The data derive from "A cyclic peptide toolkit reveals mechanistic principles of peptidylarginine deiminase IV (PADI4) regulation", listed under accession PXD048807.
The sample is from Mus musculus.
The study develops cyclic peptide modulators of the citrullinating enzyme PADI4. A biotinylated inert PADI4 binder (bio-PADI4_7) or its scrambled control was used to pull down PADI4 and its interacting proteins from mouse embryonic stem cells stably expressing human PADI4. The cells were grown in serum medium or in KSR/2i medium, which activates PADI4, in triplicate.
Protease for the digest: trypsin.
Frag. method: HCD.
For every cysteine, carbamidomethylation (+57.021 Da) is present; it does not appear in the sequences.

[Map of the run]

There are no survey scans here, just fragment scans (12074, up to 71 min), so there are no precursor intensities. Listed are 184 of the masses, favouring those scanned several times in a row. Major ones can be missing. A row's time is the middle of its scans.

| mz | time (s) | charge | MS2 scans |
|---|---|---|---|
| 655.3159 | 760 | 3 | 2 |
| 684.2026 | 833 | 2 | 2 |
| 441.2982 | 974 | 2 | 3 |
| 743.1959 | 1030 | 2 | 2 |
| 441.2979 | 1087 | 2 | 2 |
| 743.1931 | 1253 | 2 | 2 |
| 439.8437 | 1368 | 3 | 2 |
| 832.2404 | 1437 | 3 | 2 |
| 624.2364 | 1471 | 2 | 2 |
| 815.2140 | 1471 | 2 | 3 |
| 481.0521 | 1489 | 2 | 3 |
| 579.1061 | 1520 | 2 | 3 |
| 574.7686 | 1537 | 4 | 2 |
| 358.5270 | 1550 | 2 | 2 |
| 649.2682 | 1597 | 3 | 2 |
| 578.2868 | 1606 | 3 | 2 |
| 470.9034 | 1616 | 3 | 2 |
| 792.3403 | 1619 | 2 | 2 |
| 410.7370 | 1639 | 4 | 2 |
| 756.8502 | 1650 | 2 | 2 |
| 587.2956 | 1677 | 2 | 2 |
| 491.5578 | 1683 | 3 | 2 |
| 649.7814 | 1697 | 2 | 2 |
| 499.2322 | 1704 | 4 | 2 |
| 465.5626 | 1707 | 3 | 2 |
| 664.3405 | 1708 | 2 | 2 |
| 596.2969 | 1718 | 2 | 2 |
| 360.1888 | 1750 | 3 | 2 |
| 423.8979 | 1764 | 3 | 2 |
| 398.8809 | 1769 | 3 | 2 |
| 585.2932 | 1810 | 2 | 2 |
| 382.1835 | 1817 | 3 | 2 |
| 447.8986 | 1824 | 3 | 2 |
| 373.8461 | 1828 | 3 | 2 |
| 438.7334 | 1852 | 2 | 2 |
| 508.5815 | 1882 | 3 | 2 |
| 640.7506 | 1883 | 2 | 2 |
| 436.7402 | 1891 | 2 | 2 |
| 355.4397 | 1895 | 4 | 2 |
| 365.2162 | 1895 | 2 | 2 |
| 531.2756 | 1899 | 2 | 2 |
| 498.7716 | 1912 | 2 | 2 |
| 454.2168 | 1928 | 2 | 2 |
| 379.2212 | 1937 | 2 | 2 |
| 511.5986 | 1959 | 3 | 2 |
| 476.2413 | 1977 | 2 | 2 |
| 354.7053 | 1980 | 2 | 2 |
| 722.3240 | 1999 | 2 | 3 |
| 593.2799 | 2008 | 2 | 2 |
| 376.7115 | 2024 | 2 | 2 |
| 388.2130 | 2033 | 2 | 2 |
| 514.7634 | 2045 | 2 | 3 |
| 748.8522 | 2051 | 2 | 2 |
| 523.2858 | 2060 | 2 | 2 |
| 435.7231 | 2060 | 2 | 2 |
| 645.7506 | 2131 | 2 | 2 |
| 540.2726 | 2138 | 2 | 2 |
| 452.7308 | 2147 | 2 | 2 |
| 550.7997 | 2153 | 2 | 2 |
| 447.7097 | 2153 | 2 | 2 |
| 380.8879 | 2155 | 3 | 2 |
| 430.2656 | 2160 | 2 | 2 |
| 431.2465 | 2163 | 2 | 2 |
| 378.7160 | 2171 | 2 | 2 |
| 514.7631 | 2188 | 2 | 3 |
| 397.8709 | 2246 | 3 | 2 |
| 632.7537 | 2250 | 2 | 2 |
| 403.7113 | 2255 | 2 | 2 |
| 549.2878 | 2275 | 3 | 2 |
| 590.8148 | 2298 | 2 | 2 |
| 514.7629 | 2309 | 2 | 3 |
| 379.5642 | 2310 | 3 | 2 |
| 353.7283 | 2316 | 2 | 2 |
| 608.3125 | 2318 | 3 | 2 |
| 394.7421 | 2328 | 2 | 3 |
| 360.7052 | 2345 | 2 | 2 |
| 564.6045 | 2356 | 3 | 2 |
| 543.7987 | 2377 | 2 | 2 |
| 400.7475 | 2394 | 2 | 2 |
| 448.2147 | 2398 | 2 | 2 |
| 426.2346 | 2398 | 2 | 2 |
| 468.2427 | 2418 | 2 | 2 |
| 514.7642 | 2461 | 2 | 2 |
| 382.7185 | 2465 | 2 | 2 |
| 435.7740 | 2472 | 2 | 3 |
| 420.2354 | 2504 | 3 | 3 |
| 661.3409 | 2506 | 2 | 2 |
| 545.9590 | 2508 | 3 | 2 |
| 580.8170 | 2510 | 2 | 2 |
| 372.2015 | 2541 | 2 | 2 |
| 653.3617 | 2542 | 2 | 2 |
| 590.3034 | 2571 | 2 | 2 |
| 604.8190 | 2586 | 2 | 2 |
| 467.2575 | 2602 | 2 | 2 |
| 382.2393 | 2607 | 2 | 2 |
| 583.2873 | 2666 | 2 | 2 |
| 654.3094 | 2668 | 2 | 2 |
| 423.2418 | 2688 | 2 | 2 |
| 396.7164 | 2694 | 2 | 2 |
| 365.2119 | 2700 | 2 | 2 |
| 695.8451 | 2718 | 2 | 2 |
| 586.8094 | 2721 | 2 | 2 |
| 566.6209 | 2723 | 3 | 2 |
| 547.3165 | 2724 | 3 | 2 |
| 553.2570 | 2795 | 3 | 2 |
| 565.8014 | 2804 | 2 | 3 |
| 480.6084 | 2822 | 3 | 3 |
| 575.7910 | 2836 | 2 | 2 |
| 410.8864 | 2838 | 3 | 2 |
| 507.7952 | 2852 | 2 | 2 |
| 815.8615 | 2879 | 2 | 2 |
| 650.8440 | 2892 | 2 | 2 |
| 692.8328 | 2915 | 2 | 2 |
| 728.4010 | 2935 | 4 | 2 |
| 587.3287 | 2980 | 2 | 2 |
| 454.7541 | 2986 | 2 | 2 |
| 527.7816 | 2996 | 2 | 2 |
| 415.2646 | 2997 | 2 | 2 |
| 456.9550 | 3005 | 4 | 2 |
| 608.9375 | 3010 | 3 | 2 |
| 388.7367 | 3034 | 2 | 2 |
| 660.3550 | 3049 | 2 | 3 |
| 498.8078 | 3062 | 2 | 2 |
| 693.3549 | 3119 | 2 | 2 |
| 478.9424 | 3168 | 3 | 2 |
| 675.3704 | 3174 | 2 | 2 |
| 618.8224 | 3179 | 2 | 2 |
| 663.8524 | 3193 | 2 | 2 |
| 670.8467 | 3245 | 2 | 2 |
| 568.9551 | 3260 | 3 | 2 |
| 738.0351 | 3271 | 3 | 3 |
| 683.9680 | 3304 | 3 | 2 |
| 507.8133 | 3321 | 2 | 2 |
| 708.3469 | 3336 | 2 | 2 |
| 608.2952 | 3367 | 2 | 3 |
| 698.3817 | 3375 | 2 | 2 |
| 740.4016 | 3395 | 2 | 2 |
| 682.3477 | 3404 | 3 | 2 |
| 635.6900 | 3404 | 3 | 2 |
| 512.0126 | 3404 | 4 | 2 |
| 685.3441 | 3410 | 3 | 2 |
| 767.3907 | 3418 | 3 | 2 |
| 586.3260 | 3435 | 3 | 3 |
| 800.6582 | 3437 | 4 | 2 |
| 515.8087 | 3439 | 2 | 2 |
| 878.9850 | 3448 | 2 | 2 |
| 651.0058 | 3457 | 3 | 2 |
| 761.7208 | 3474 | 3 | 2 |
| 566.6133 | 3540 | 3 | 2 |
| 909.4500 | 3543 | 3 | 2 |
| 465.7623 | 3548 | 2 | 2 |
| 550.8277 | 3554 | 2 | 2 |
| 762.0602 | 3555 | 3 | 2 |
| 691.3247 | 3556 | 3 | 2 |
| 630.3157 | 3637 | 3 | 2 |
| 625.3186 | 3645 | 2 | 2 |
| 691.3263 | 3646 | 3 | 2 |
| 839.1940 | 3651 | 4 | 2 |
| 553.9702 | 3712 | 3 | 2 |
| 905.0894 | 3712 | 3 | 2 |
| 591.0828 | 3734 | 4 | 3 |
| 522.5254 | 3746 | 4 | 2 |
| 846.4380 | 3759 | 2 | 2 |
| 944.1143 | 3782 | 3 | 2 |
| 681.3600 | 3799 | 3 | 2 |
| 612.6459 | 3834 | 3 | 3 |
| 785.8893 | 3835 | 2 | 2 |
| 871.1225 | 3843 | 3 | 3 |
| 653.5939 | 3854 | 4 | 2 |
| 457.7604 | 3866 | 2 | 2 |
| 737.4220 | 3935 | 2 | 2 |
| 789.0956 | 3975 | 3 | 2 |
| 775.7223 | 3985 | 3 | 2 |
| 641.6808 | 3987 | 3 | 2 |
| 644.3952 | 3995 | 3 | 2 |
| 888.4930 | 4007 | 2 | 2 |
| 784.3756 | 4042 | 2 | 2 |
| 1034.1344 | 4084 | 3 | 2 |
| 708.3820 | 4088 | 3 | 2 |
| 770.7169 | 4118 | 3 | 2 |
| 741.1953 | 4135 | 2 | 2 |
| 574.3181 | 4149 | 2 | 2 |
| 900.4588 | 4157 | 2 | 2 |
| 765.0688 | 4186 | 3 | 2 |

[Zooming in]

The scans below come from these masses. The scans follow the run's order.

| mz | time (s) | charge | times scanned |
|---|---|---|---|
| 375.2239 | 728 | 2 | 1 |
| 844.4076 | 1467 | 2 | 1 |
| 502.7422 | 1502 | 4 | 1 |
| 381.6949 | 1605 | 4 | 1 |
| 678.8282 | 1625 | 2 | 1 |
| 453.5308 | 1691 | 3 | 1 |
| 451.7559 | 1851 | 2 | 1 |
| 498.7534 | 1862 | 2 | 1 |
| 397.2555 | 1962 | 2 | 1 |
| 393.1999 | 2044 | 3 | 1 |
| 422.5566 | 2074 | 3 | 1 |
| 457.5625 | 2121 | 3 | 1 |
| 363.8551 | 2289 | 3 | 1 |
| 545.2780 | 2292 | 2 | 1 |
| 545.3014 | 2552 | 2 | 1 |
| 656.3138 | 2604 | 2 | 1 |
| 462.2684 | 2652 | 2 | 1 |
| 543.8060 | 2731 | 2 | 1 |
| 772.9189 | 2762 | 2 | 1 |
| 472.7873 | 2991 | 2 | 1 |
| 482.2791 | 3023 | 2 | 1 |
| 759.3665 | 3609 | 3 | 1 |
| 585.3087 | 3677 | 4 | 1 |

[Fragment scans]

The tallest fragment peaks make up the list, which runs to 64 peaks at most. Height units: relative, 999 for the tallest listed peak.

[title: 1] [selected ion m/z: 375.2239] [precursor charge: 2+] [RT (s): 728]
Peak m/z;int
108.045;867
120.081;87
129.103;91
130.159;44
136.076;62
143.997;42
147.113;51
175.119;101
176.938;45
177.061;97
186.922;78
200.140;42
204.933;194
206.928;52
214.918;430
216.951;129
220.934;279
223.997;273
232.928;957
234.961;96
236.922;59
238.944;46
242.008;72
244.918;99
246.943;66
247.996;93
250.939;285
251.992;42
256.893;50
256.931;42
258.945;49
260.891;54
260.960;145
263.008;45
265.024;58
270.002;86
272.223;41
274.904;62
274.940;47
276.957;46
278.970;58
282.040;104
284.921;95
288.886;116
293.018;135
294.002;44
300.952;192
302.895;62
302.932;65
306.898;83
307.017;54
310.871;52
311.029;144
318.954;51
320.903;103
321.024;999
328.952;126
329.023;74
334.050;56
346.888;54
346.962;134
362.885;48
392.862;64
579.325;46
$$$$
ID: unassigned

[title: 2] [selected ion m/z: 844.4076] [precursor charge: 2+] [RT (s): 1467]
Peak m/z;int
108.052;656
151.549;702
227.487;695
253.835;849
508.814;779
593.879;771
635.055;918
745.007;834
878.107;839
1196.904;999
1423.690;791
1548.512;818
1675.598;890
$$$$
ID: YTLDDLYPMMNALK - 45% or anything else - 55%
Peaks accounted for:
* 1423.690 = y12

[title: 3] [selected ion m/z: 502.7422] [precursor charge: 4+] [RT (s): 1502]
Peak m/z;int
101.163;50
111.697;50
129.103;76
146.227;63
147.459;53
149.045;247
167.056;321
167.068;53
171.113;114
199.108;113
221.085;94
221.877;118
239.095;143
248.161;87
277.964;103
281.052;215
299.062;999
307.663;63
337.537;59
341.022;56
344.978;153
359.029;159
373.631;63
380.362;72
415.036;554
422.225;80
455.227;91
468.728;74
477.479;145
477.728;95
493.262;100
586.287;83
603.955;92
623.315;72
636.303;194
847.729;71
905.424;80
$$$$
ID: TPESTENRKEVDEASSTK - 90%
Peaks accounted for:
* 129.103 = y1-H2O
* 171.113 = a2
* 199.108 = b2
* 248.161 = y2
* 422.225 = y4
* 455.227 = y12³⁺
* 477.479 = y17⁴⁺
* 477.728 = y17⁴⁺ 13C
* 493.262 = y5
* 603.955 = y16³⁺
* 905.424 = y16²⁺

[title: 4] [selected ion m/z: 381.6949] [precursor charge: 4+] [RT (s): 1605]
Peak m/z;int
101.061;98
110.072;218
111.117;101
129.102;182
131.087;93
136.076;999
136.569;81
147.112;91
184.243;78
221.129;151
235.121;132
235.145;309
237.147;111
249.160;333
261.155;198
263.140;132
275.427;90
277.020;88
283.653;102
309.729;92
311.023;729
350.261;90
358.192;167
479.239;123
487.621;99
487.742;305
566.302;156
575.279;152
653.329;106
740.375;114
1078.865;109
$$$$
ID: VYISSPHSSPAHNK - 99%
Peaks accounted for:
* 110.072 = immonium H
* 129.102 = y1-H2O
* 136.076 = immonium Y
* 147.112 = y1
* 235.145 = a2
* 261.155 = y2
* 263.140 = b2
* 283.653 = y5²⁺
* 479.239 = y9-NH3²⁺
* 487.742 = y9²⁺
* 566.302 = y5
* 653.329 = y6
* 740.375 = y7

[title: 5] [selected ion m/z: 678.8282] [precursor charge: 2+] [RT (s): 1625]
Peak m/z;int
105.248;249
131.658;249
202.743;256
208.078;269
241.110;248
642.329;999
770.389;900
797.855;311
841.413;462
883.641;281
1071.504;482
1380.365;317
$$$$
ID: EGVTEAGAPQGGQR - 90%
Peaks accounted for:
* 642.329 = y6
* 770.389 = y8
* 841.413 = y9
* 1071.504 = y11

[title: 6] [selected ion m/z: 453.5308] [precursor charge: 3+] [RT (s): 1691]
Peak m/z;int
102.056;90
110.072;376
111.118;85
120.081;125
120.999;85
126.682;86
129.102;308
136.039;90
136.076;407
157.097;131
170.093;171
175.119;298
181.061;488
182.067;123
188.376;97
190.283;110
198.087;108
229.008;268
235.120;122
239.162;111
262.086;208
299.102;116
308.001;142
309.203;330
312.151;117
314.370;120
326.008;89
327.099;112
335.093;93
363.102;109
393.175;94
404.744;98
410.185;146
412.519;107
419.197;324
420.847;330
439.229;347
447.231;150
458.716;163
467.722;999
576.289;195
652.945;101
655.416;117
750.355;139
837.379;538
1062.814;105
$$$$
ID: NM[+15.9949]YPSSSHYTR - 99%
Peaks accounted for:
* 110.072 = immonium H
* 136.076 = immonium Y
* 175.119 = y1
* 198.087 = b2-CH4SO
* 262.086 = b2
* 312.151 = y8³⁺
* 419.197 = y7²⁺
* 439.229 = y3
* 458.716 = y8-H2O²⁺
* 467.722 = y8²⁺
* 576.289 = y4
* 750.355 = y6
* 837.379 = y7

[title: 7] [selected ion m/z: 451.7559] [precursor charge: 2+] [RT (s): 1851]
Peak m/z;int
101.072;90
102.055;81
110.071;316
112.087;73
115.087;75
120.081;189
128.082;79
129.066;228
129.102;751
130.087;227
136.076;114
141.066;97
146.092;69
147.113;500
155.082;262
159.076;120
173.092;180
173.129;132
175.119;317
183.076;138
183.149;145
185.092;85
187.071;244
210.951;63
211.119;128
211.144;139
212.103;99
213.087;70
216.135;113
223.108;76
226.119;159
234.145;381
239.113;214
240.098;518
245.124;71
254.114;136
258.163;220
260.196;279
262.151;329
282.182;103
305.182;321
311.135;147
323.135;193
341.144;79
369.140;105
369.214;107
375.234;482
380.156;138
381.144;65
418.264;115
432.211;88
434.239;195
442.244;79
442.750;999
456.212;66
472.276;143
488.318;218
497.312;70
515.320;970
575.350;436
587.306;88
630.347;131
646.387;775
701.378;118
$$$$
ID: QQASIISR - 99%
Peaks accounted for:
* 101.072 = a1
* 112.087 = immonium R-NH3
* 175.119 = y1
* 239.113 = b2-H2O
* 240.098 = b2-NH3
* 245.124 = y2-NH3
* 262.151 = y2
* 311.135 = b3-NH3
* 375.234 = y3
* 442.750 = parent-H2O²⁺
* 488.318 = y4
* 575.350 = y5
* 646.387 = y6

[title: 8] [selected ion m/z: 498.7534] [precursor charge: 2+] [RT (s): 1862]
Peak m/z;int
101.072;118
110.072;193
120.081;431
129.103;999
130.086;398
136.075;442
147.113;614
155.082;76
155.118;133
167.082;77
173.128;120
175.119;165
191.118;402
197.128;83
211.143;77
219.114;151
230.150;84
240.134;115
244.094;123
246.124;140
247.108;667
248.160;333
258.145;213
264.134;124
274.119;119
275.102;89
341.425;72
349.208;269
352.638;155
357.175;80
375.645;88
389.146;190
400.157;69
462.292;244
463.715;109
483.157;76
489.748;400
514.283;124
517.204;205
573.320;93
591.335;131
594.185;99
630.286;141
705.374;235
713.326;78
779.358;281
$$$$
ID: QYNELTTK - 99%
Peaks accounted for:
* 101.072 = a1
* 129.103 = y1-H2O
* 130.086 = y1-NH3
* 136.075 = immonium Y
* 147.113 = y1
* 230.150 = y2-H2O
* 244.094 = NE internal
* 248.160 = y2
* 264.134 = a2
* 274.119 = b2-H2O
* 275.102 = b2-NH3
* 349.208 = y3
* 357.175 = NEL internal
* 389.146 = b3-NH3
* 462.292 = y4
* 489.748 = parent-H2O²⁺
* 517.204 = b4-H2O
* 573.320 = y5-H2O
* 591.335 = y5
* 630.286 = b5-H2O
* 705.374 = y6

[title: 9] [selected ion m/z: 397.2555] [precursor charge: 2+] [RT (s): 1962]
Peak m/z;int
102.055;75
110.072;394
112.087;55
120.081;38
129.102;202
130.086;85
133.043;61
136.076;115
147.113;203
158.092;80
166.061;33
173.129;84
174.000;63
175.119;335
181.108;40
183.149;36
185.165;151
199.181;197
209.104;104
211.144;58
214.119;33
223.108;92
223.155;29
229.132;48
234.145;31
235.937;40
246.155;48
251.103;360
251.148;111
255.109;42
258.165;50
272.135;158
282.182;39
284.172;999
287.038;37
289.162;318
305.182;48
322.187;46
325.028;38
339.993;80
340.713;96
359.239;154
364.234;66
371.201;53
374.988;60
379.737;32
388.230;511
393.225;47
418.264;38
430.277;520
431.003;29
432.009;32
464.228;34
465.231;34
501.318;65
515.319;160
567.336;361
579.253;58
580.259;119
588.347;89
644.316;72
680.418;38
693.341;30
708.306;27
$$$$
ID: LLHALAR - 99%
Peaks accounted for:
* 110.072 = immonium H
* 112.087 = immonium R-NH3
* 158.092 = y1-NH3
* 175.119 = y1
* 181.108 = HA-CO internal
* 199.181 = a2
* 209.104 = HA internal
* 223.155 = LH-CO internal
* 229.132 = y2-NH3
* 246.155 = y2
* 251.148 = LH internal
* 284.172 = y5²⁺
* 322.187 = LHA internal
* 340.713 = y6²⁺
* 359.239 = y3
* 364.234 = b3
* 393.225 = HALA internal
* 430.277 = y4
* 567.336 = y5
* 680.418 = y6

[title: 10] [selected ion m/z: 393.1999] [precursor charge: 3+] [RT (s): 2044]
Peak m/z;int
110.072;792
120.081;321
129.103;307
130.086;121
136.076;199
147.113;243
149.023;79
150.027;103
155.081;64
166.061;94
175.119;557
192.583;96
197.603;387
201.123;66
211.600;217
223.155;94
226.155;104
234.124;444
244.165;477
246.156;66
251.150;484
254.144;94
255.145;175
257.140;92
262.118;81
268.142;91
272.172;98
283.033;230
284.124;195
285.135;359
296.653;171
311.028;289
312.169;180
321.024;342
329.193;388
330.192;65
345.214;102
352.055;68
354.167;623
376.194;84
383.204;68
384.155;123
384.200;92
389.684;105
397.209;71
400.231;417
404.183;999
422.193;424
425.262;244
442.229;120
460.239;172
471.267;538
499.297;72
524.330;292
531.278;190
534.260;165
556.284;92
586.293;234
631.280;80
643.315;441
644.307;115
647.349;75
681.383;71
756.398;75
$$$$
ID: HFHLGDAAGPR - 99%
Peaks accounted for:
* 110.072 = immonium H
* 120.081 = immonium F
* 155.081 = GP internal
* 175.119 = y1
* 211.600 = b3²⁺
* 223.155 = HL-CO internal
* 251.150 = HL internal
* 255.145 = y2-NH3
* 257.140 = a2
* 268.142 = b4²⁺
* 272.172 = y2
* 285.135 = b2
* 296.653 = b5²⁺
* 312.169 = y3-NH3
* 329.193 = y3
* 354.167 = b6²⁺
* 383.204 = y4-NH3
* 389.684 = b7²⁺
* 400.231 = y4
* 404.183 = b3-H2O
* 422.193 = b3
* 471.267 = y5
* 586.293 = y6
* 643.315 = y7
* 756.398 = y8

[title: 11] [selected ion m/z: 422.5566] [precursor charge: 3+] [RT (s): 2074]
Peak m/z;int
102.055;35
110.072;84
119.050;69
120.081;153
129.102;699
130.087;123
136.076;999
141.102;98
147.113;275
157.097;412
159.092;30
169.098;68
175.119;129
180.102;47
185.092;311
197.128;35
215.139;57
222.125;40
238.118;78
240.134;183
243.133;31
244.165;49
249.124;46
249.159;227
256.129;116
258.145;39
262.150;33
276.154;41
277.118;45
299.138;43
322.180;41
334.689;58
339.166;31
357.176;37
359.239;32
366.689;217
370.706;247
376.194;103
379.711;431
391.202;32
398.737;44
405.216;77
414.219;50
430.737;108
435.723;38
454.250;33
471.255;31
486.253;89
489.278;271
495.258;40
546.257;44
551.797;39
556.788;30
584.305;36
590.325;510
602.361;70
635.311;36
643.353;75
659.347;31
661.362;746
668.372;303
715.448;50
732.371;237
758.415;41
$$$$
ID: YLEKPM[+15.9949]EIAR - 99%
Peaks accounted for:
* 102.055 = immonium E
* 136.076 = immonium Y
* 175.119 = y1
* 249.159 = a2
* 334.689 = y6-CH4SO²⁺
* 359.239 = y3
* 366.689 = y6²⁺
* 398.737 = y7-CH4SO²⁺
* 430.737 = y7²⁺
* 471.255 = y4-NH3
* 486.253 = y8-H2O²⁺
* 495.258 = y8²⁺
* 551.797 = y9²⁺
* 635.311 = y5
* 668.372 = y6-CH4SO
* 732.371 = y6

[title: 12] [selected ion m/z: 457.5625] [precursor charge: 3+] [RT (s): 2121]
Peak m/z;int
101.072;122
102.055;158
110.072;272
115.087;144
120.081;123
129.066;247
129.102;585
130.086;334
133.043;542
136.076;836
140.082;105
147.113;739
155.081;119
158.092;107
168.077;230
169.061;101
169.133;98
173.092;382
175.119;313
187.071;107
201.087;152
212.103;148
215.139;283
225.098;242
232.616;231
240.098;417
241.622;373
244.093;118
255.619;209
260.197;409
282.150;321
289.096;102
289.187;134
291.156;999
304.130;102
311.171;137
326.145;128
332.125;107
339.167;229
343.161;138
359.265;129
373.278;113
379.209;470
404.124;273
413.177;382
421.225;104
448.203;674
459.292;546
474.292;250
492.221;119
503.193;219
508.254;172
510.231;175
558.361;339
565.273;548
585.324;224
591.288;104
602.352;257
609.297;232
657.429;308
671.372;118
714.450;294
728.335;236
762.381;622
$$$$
ID: TSHSPVCQDVLK - 99%
Peaks accounted for:
* 101.072 = immonium Q
* 110.072 = immonium H
* 129.102 = y1-H2O
* 130.086 = y1-NH3
* 133.043 = immonium C(cam)
* 147.113 = y1
* 255.619 = b5²⁺
* 260.197 = y2
* 326.145 = b3
* 343.161 = QDV internal
* 359.265 = y3
* 404.124 = CQD internal
* 413.177 = b4
* 474.292 = y4
* 492.221 = b5-H2O
* 503.193 = VCQD internal
* 510.231 = b5
* 585.324 = y5-NH3
* 591.288 = b6-H2O
* 602.352 = y5
* 609.297 = b6
* 762.381 = y6

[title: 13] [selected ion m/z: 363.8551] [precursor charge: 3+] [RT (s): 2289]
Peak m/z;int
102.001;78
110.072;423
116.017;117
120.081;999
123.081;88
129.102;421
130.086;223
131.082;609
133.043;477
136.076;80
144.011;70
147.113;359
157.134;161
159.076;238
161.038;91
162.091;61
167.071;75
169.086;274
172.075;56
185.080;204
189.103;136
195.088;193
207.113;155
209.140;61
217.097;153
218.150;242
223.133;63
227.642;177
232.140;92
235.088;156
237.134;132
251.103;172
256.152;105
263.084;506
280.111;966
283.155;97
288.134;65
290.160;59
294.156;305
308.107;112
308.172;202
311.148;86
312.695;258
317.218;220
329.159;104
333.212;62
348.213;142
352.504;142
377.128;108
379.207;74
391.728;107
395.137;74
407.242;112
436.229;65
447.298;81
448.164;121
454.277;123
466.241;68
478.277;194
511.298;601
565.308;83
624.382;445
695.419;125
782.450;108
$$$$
ID: CFSALGHVAK - 99%
Peaks accounted for:
* 110.072 = immonium H
* 120.081 = immonium F
* 129.102 = y1-H2O
* 130.086 = y1-NH3
* 131.082 = SA-CO internal
* 133.043 = a1
* 147.113 = y1
* 159.076 = SA internal
* 195.088 = GH internal
* 209.140 = HV-CO internal
* 218.150 = y2
* 227.642 = y4²⁺
* 237.134 = HV internal
* 256.152 = y5²⁺
* 280.111 = a2
* 294.156 = GHV internal
* 308.107 = b2
* 308.172 = LGH internal
* 312.695 = y6²⁺
* 317.218 = y3
* 348.213 = y7²⁺
* 377.128 = b3-H2O
* 379.207 = ALGH internal
* 391.728 = y8²⁺
* 395.137 = b3
* 407.242 = LGHV internal
* 448.164 = b4-H2O
* 454.277 = y4
* 511.298 = y5
* 624.382 = y6
* 695.419 = y7
* 782.450 = y8

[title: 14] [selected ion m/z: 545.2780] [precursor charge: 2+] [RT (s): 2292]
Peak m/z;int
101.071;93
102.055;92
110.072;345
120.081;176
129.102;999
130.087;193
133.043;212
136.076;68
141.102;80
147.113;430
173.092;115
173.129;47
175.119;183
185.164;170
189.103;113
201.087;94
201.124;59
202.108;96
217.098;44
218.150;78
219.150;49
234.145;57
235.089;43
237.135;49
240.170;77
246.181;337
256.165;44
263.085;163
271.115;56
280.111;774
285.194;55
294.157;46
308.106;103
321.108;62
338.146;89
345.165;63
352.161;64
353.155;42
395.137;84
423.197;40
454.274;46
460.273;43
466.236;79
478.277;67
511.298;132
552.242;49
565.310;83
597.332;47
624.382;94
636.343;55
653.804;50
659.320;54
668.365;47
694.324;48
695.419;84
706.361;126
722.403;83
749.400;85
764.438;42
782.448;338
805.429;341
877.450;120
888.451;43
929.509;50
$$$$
The same neutral mass as scan 13, in a different charge state and at about the same time. Shared peaks include scan 13's b3, y1, y2, y4, y5, y6, y7 and y8.
ID: CFSALGHVAK - 99%
Peaks accounted for:
* 110.072 = immonium H
* 120.081 = immonium F
* 129.102 = y1-H2O
* 130.087 = y1-NH3
* 133.043 = a1
* 147.113 = y1
* 201.124 = y2-NH3
* 218.150 = y2
* 280.111 = a2
* 294.157 = GHV internal
* 308.106 = b2
* 395.137 = b3
* 454.274 = y4
* 511.298 = y5
* 624.382 = y6
* 695.419 = y7
* 764.438 = y8-H2O
* 782.448 = y8
* 929.509 = y9

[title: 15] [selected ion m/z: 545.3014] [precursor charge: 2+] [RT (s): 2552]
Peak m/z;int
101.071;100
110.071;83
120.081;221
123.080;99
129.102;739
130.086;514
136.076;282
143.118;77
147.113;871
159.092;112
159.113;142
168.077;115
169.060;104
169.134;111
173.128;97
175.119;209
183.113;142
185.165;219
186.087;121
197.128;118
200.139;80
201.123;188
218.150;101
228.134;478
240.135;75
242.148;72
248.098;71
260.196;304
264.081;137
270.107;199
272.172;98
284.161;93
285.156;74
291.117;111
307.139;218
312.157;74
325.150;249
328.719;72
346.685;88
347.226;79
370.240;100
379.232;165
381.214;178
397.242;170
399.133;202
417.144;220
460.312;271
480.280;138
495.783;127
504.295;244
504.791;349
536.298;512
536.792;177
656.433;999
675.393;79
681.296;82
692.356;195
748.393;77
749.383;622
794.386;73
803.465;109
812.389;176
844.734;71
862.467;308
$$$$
ID: AGVIGPDVYAK - 99%
Peaks accounted for:
* 101.071 = a2
* 129.102 = y1-H2O
* 130.086 = y1-NH3
* 136.076 = immonium Y
* 147.113 = y1
* 200.139 = a3
* 201.123 = y2-NH3
* 218.150 = y2
* 228.134 = b3
* 270.107 = GPD internal
* 312.157 = PDV internal
* 346.685 = y6²⁺
* 381.214 = y3
* 480.280 = y4
* 536.298 = parent-H2O²⁺
* 536.792 = parent-NH3²⁺
* 692.356 = y6
* 749.383 = y7
* 862.467 = y8

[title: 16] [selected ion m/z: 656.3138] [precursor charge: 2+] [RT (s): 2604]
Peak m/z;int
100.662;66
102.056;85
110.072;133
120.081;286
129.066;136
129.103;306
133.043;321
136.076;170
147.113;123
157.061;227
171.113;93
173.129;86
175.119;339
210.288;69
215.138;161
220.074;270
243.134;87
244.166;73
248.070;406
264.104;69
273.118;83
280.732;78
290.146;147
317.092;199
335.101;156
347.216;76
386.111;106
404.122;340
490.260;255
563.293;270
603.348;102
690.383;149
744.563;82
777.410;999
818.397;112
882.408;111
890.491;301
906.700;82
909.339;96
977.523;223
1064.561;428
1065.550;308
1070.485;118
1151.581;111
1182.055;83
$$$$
ID: CSSSISSISLDR - 99%
Peaks accounted for:
* 133.043 = a1
* 175.119 = y1
* 220.074 = a2
* 248.070 = b2
* 273.118 = y2-NH3
* 290.146 = y2
* 317.092 = b3-H2O
* 335.101 = b3
* 404.122 = b4-H2O
* 490.260 = y4
* 603.348 = y5
* 690.383 = y6
* 777.410 = y7
* 890.491 = y8
* 977.523 = y9
* 1064.561 = y10
* 1151.581 = y11

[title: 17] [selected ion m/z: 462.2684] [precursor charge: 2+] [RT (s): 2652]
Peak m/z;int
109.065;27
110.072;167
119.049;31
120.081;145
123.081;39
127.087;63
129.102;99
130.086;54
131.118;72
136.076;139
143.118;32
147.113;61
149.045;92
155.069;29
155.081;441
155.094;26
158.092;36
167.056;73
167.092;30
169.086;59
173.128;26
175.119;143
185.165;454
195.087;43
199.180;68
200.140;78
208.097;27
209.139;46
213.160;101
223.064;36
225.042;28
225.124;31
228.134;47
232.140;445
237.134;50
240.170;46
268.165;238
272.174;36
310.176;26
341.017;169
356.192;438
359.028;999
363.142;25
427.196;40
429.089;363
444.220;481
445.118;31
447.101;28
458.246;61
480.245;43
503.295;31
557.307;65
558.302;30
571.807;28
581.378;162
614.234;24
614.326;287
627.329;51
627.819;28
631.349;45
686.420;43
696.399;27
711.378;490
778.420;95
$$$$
ID: VIPGLPDGR - 99%
Peaks accounted for:
* 158.092 = y1-NH3
* 175.119 = y1
* 185.165 = a2
* 213.160 = b2
* 232.140 = y2
* 268.165 = IPG internal
* 356.192 = y7²⁺
* 427.196 = y4-NH3
* 444.220 = y4
* 480.245 = PGLPD internal
* 557.307 = y5
* 614.326 = y6
* 711.378 = y7

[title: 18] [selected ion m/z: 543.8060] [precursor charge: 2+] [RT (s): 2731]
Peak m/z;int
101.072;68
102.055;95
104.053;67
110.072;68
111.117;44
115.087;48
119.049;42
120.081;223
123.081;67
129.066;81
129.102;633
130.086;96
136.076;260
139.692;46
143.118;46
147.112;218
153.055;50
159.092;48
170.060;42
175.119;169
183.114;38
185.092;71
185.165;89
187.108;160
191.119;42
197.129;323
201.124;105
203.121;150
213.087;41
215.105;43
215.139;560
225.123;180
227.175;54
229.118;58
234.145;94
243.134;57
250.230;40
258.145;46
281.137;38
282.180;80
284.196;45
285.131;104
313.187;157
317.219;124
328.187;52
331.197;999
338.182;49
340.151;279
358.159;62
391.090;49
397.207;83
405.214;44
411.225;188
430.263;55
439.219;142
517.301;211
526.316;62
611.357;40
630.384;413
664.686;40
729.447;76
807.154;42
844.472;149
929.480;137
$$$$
ID: EIDVISVPSK - 99%
Peaks accounted for:
* 102.055 = a1
* 129.102 = y1-H2O
* 130.086 = y1-NH3
* 147.112 = y1
* 183.114 = IS-H2O internal
* 185.092 = PS internal
* 187.108 = SV internal
* 197.129 = VP internal
* 201.124 = IS internal
* 215.139 = a2
* 225.123 = b2-H2O
* 229.118 = ID internal
* 234.145 = y2
* 243.134 = b2
* 313.187 = y3-H2O
* 328.187 = IDV internal
* 331.197 = y3
* 340.151 = b3-H2O
* 358.159 = b3
* 430.263 = y4
* 439.219 = b4-H2O
* 517.301 = y5
* 630.384 = y6
* 729.447 = y7
* 844.472 = y8

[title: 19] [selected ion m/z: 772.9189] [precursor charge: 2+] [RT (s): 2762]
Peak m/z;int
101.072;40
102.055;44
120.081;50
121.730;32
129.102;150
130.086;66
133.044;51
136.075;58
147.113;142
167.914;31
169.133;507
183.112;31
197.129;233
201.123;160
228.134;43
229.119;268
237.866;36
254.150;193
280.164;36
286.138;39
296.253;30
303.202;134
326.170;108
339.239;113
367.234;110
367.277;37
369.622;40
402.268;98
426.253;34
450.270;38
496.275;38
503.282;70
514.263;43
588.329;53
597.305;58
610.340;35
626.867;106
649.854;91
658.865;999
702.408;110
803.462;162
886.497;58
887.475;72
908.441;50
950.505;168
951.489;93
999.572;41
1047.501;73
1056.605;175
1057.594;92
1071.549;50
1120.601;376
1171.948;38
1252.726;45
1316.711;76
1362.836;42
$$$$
ID: VEPVGLM[+15.9949]TGSGVVGVK - 99%
Peaks accounted for:
* 102.055 = immonium E
* 129.102 = y1-H2O
* 130.086 = y1-NH3
* 147.113 = y1
* 169.133 = PV-CO internal
* 197.129 = PV internal
* 201.123 = a2
* 229.119 = b2
* 254.150 = PVG internal
* 303.202 = y3
* 326.170 = b3
* 367.234 = PVGL internal
* 402.268 = y4
* 610.340 = y13²⁺
* 626.867 = y14-CH4SO²⁺
* 649.854 = y14-H2O²⁺
* 658.865 = y14²⁺
* 702.408 = y8
* 803.462 = y9
* 886.497 = y10-CH4SO
* 950.505 = y10
* 1056.605 = y12-CH4SO
* 1120.601 = y12
* 1252.726 = y14-CH4SO
* 1316.711 = y14

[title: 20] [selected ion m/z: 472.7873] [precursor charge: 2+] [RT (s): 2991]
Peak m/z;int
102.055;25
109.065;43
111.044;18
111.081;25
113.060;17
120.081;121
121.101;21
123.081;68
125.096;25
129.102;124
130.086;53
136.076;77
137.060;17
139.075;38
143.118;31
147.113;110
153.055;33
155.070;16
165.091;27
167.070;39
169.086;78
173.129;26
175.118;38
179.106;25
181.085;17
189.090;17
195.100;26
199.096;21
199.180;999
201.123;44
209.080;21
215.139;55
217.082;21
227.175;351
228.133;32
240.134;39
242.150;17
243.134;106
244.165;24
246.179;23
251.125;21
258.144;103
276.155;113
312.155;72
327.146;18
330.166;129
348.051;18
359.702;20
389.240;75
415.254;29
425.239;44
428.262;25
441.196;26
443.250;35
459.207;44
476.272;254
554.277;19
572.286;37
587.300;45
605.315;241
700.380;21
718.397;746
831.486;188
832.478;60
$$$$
ID: LLIESLEK - 99%
Peaks accounted for:
* 102.055 = immonium E
* 129.102 = y1-H2O
* 130.086 = y1-NH3
* 147.113 = y1
* 173.129 = SL-CO internal
* 199.180 = a2
* 201.123 = SL internal
* 215.139 = IE-CO internal
* 217.082 = ES internal
* 227.175 = b2
* 243.134 = IE internal
* 258.144 = y2-H2O
* 276.155 = y2
* 312.155 = IES-H2O internal
* 330.166 = IES internal
* 359.702 = y6²⁺
* 389.240 = y3
* 443.250 = LIES internal
* 459.207 = ESLE internal
* 476.272 = y4
* 587.300 = y5-H2O
* 605.315 = y5
* 718.397 = y6
* 831.486 = y7

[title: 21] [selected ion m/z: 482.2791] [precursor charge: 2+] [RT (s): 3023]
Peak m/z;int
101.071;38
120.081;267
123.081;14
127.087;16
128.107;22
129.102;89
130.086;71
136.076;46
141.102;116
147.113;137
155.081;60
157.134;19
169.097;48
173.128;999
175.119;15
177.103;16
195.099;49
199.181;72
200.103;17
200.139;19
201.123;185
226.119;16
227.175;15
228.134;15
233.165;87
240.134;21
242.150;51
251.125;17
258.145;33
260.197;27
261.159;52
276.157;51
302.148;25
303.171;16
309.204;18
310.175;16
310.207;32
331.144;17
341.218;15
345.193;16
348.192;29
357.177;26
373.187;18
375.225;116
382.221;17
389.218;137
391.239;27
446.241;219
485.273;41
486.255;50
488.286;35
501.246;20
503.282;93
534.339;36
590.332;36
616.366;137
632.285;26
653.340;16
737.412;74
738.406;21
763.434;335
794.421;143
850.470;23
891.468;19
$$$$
ID: SLFLQVEK - 99%
Peaks accounted for:
* 101.071 = immonium Q
* 120.081 = immonium F
* 129.102 = y1-H2O
* 130.086 = y1-NH3
* 147.113 = y1
* 173.128 = a2
* 200.139 = QV-CO internal
* 201.123 = b2
* 228.134 = QV internal
* 233.165 = LF-CO internal
* 242.150 = LQ internal
* 258.145 = y2-H2O
* 261.159 = LF internal
* 276.157 = y2
* 341.218 = LQV internal
* 348.192 = b3
* 357.177 = QVE internal
* 375.225 = y3
* 382.221 = y6²⁺
* 389.218 = FLQ internal
* 485.273 = y4-H2O
* 486.255 = y4-NH3
* 488.286 = FLQV internal
* 503.282 = y4
* 616.366 = y5
* 763.434 = y6

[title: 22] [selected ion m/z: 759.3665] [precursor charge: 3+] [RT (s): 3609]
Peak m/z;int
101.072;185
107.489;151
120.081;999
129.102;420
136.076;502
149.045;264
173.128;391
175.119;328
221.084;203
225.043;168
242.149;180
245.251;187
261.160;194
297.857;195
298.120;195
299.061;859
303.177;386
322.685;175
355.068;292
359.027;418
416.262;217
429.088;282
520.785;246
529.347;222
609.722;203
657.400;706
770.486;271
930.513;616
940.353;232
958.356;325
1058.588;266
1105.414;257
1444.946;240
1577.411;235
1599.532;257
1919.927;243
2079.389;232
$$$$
ID: SSACHNDSVFLQCIQLLQR - 99%
Peaks accounted for:
* 101.072 = immonium Q
* 120.081 = immonium F
* 175.119 = y1
* 303.177 = y2
* 416.262 = y3
* 529.347 = y4
* 657.400 = y5
* 770.486 = y6
* 930.513 = y7
* 940.353 = b9-H2O
* 958.356 = b9
* 1058.588 = y8

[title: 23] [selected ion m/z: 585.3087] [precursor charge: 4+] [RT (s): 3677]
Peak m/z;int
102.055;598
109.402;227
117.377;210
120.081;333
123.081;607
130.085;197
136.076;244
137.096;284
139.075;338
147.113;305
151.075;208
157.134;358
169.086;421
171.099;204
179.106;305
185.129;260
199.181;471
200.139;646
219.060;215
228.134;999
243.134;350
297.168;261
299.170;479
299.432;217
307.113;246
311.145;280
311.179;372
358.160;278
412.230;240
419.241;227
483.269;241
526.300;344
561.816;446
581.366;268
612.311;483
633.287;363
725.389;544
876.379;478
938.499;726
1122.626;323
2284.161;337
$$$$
ID: M[+15.9949]KDLEENLNIAINVIEAHQK - 99%
Peaks accounted for:
* 102.055 = immonium E
* 130.085 = y1-NH3
* 147.113 = y1
* 299.170 = NIA internal
* 358.160 = DLE internal
* 412.230 = y3
* 483.269 = y4
* 526.300 = y9²⁺
* 561.816 = y10²⁺
* 612.311 = y5
* 633.287 = b5
* 725.389 = y6
* 876.379 = b7
* 938.499 = y8
* 1122.626 = y10

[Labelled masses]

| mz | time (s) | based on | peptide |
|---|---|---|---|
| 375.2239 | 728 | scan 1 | unknown |
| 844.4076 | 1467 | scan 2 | YTLDDLYPMMNALK (only a guess) |
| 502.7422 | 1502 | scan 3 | TPESTENRKEVDEASSTK |
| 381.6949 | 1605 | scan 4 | VYISSPHSSPAHNK |
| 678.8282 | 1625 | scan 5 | EGVTEAGAPQGGQR |
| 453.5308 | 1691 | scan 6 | NM[+15.9949]YPSSSHYTR |
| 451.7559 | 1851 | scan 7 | QQASIISR |
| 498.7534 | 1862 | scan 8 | QYNELTTK |
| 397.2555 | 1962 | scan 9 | LLHALAR |
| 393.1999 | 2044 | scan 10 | HFHLGDAAGPR |
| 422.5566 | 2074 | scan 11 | YLEKPM[+15.9949]EIAR |
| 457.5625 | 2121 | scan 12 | TSHSPVCQDVLK |
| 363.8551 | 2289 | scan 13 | CFSALGHVAK |
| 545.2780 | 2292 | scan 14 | CFSALGHVAK |
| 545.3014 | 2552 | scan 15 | AGVIGPDVYAK |
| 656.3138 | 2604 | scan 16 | CSSSISSISLDR |
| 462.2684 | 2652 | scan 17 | VIPGLPDGR |
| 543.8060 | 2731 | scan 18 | EIDVISVPSK |
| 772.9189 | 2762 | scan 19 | VEPVGLM[+15.9949]TGSGVVGVK |
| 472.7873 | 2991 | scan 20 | LLIESLEK |
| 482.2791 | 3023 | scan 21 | SLFLQVEK |
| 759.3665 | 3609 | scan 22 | SSACHNDSVFLQCIQLLQR |
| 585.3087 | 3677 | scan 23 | M[+15.9949]KDLEENLNIAINVIEAHQK |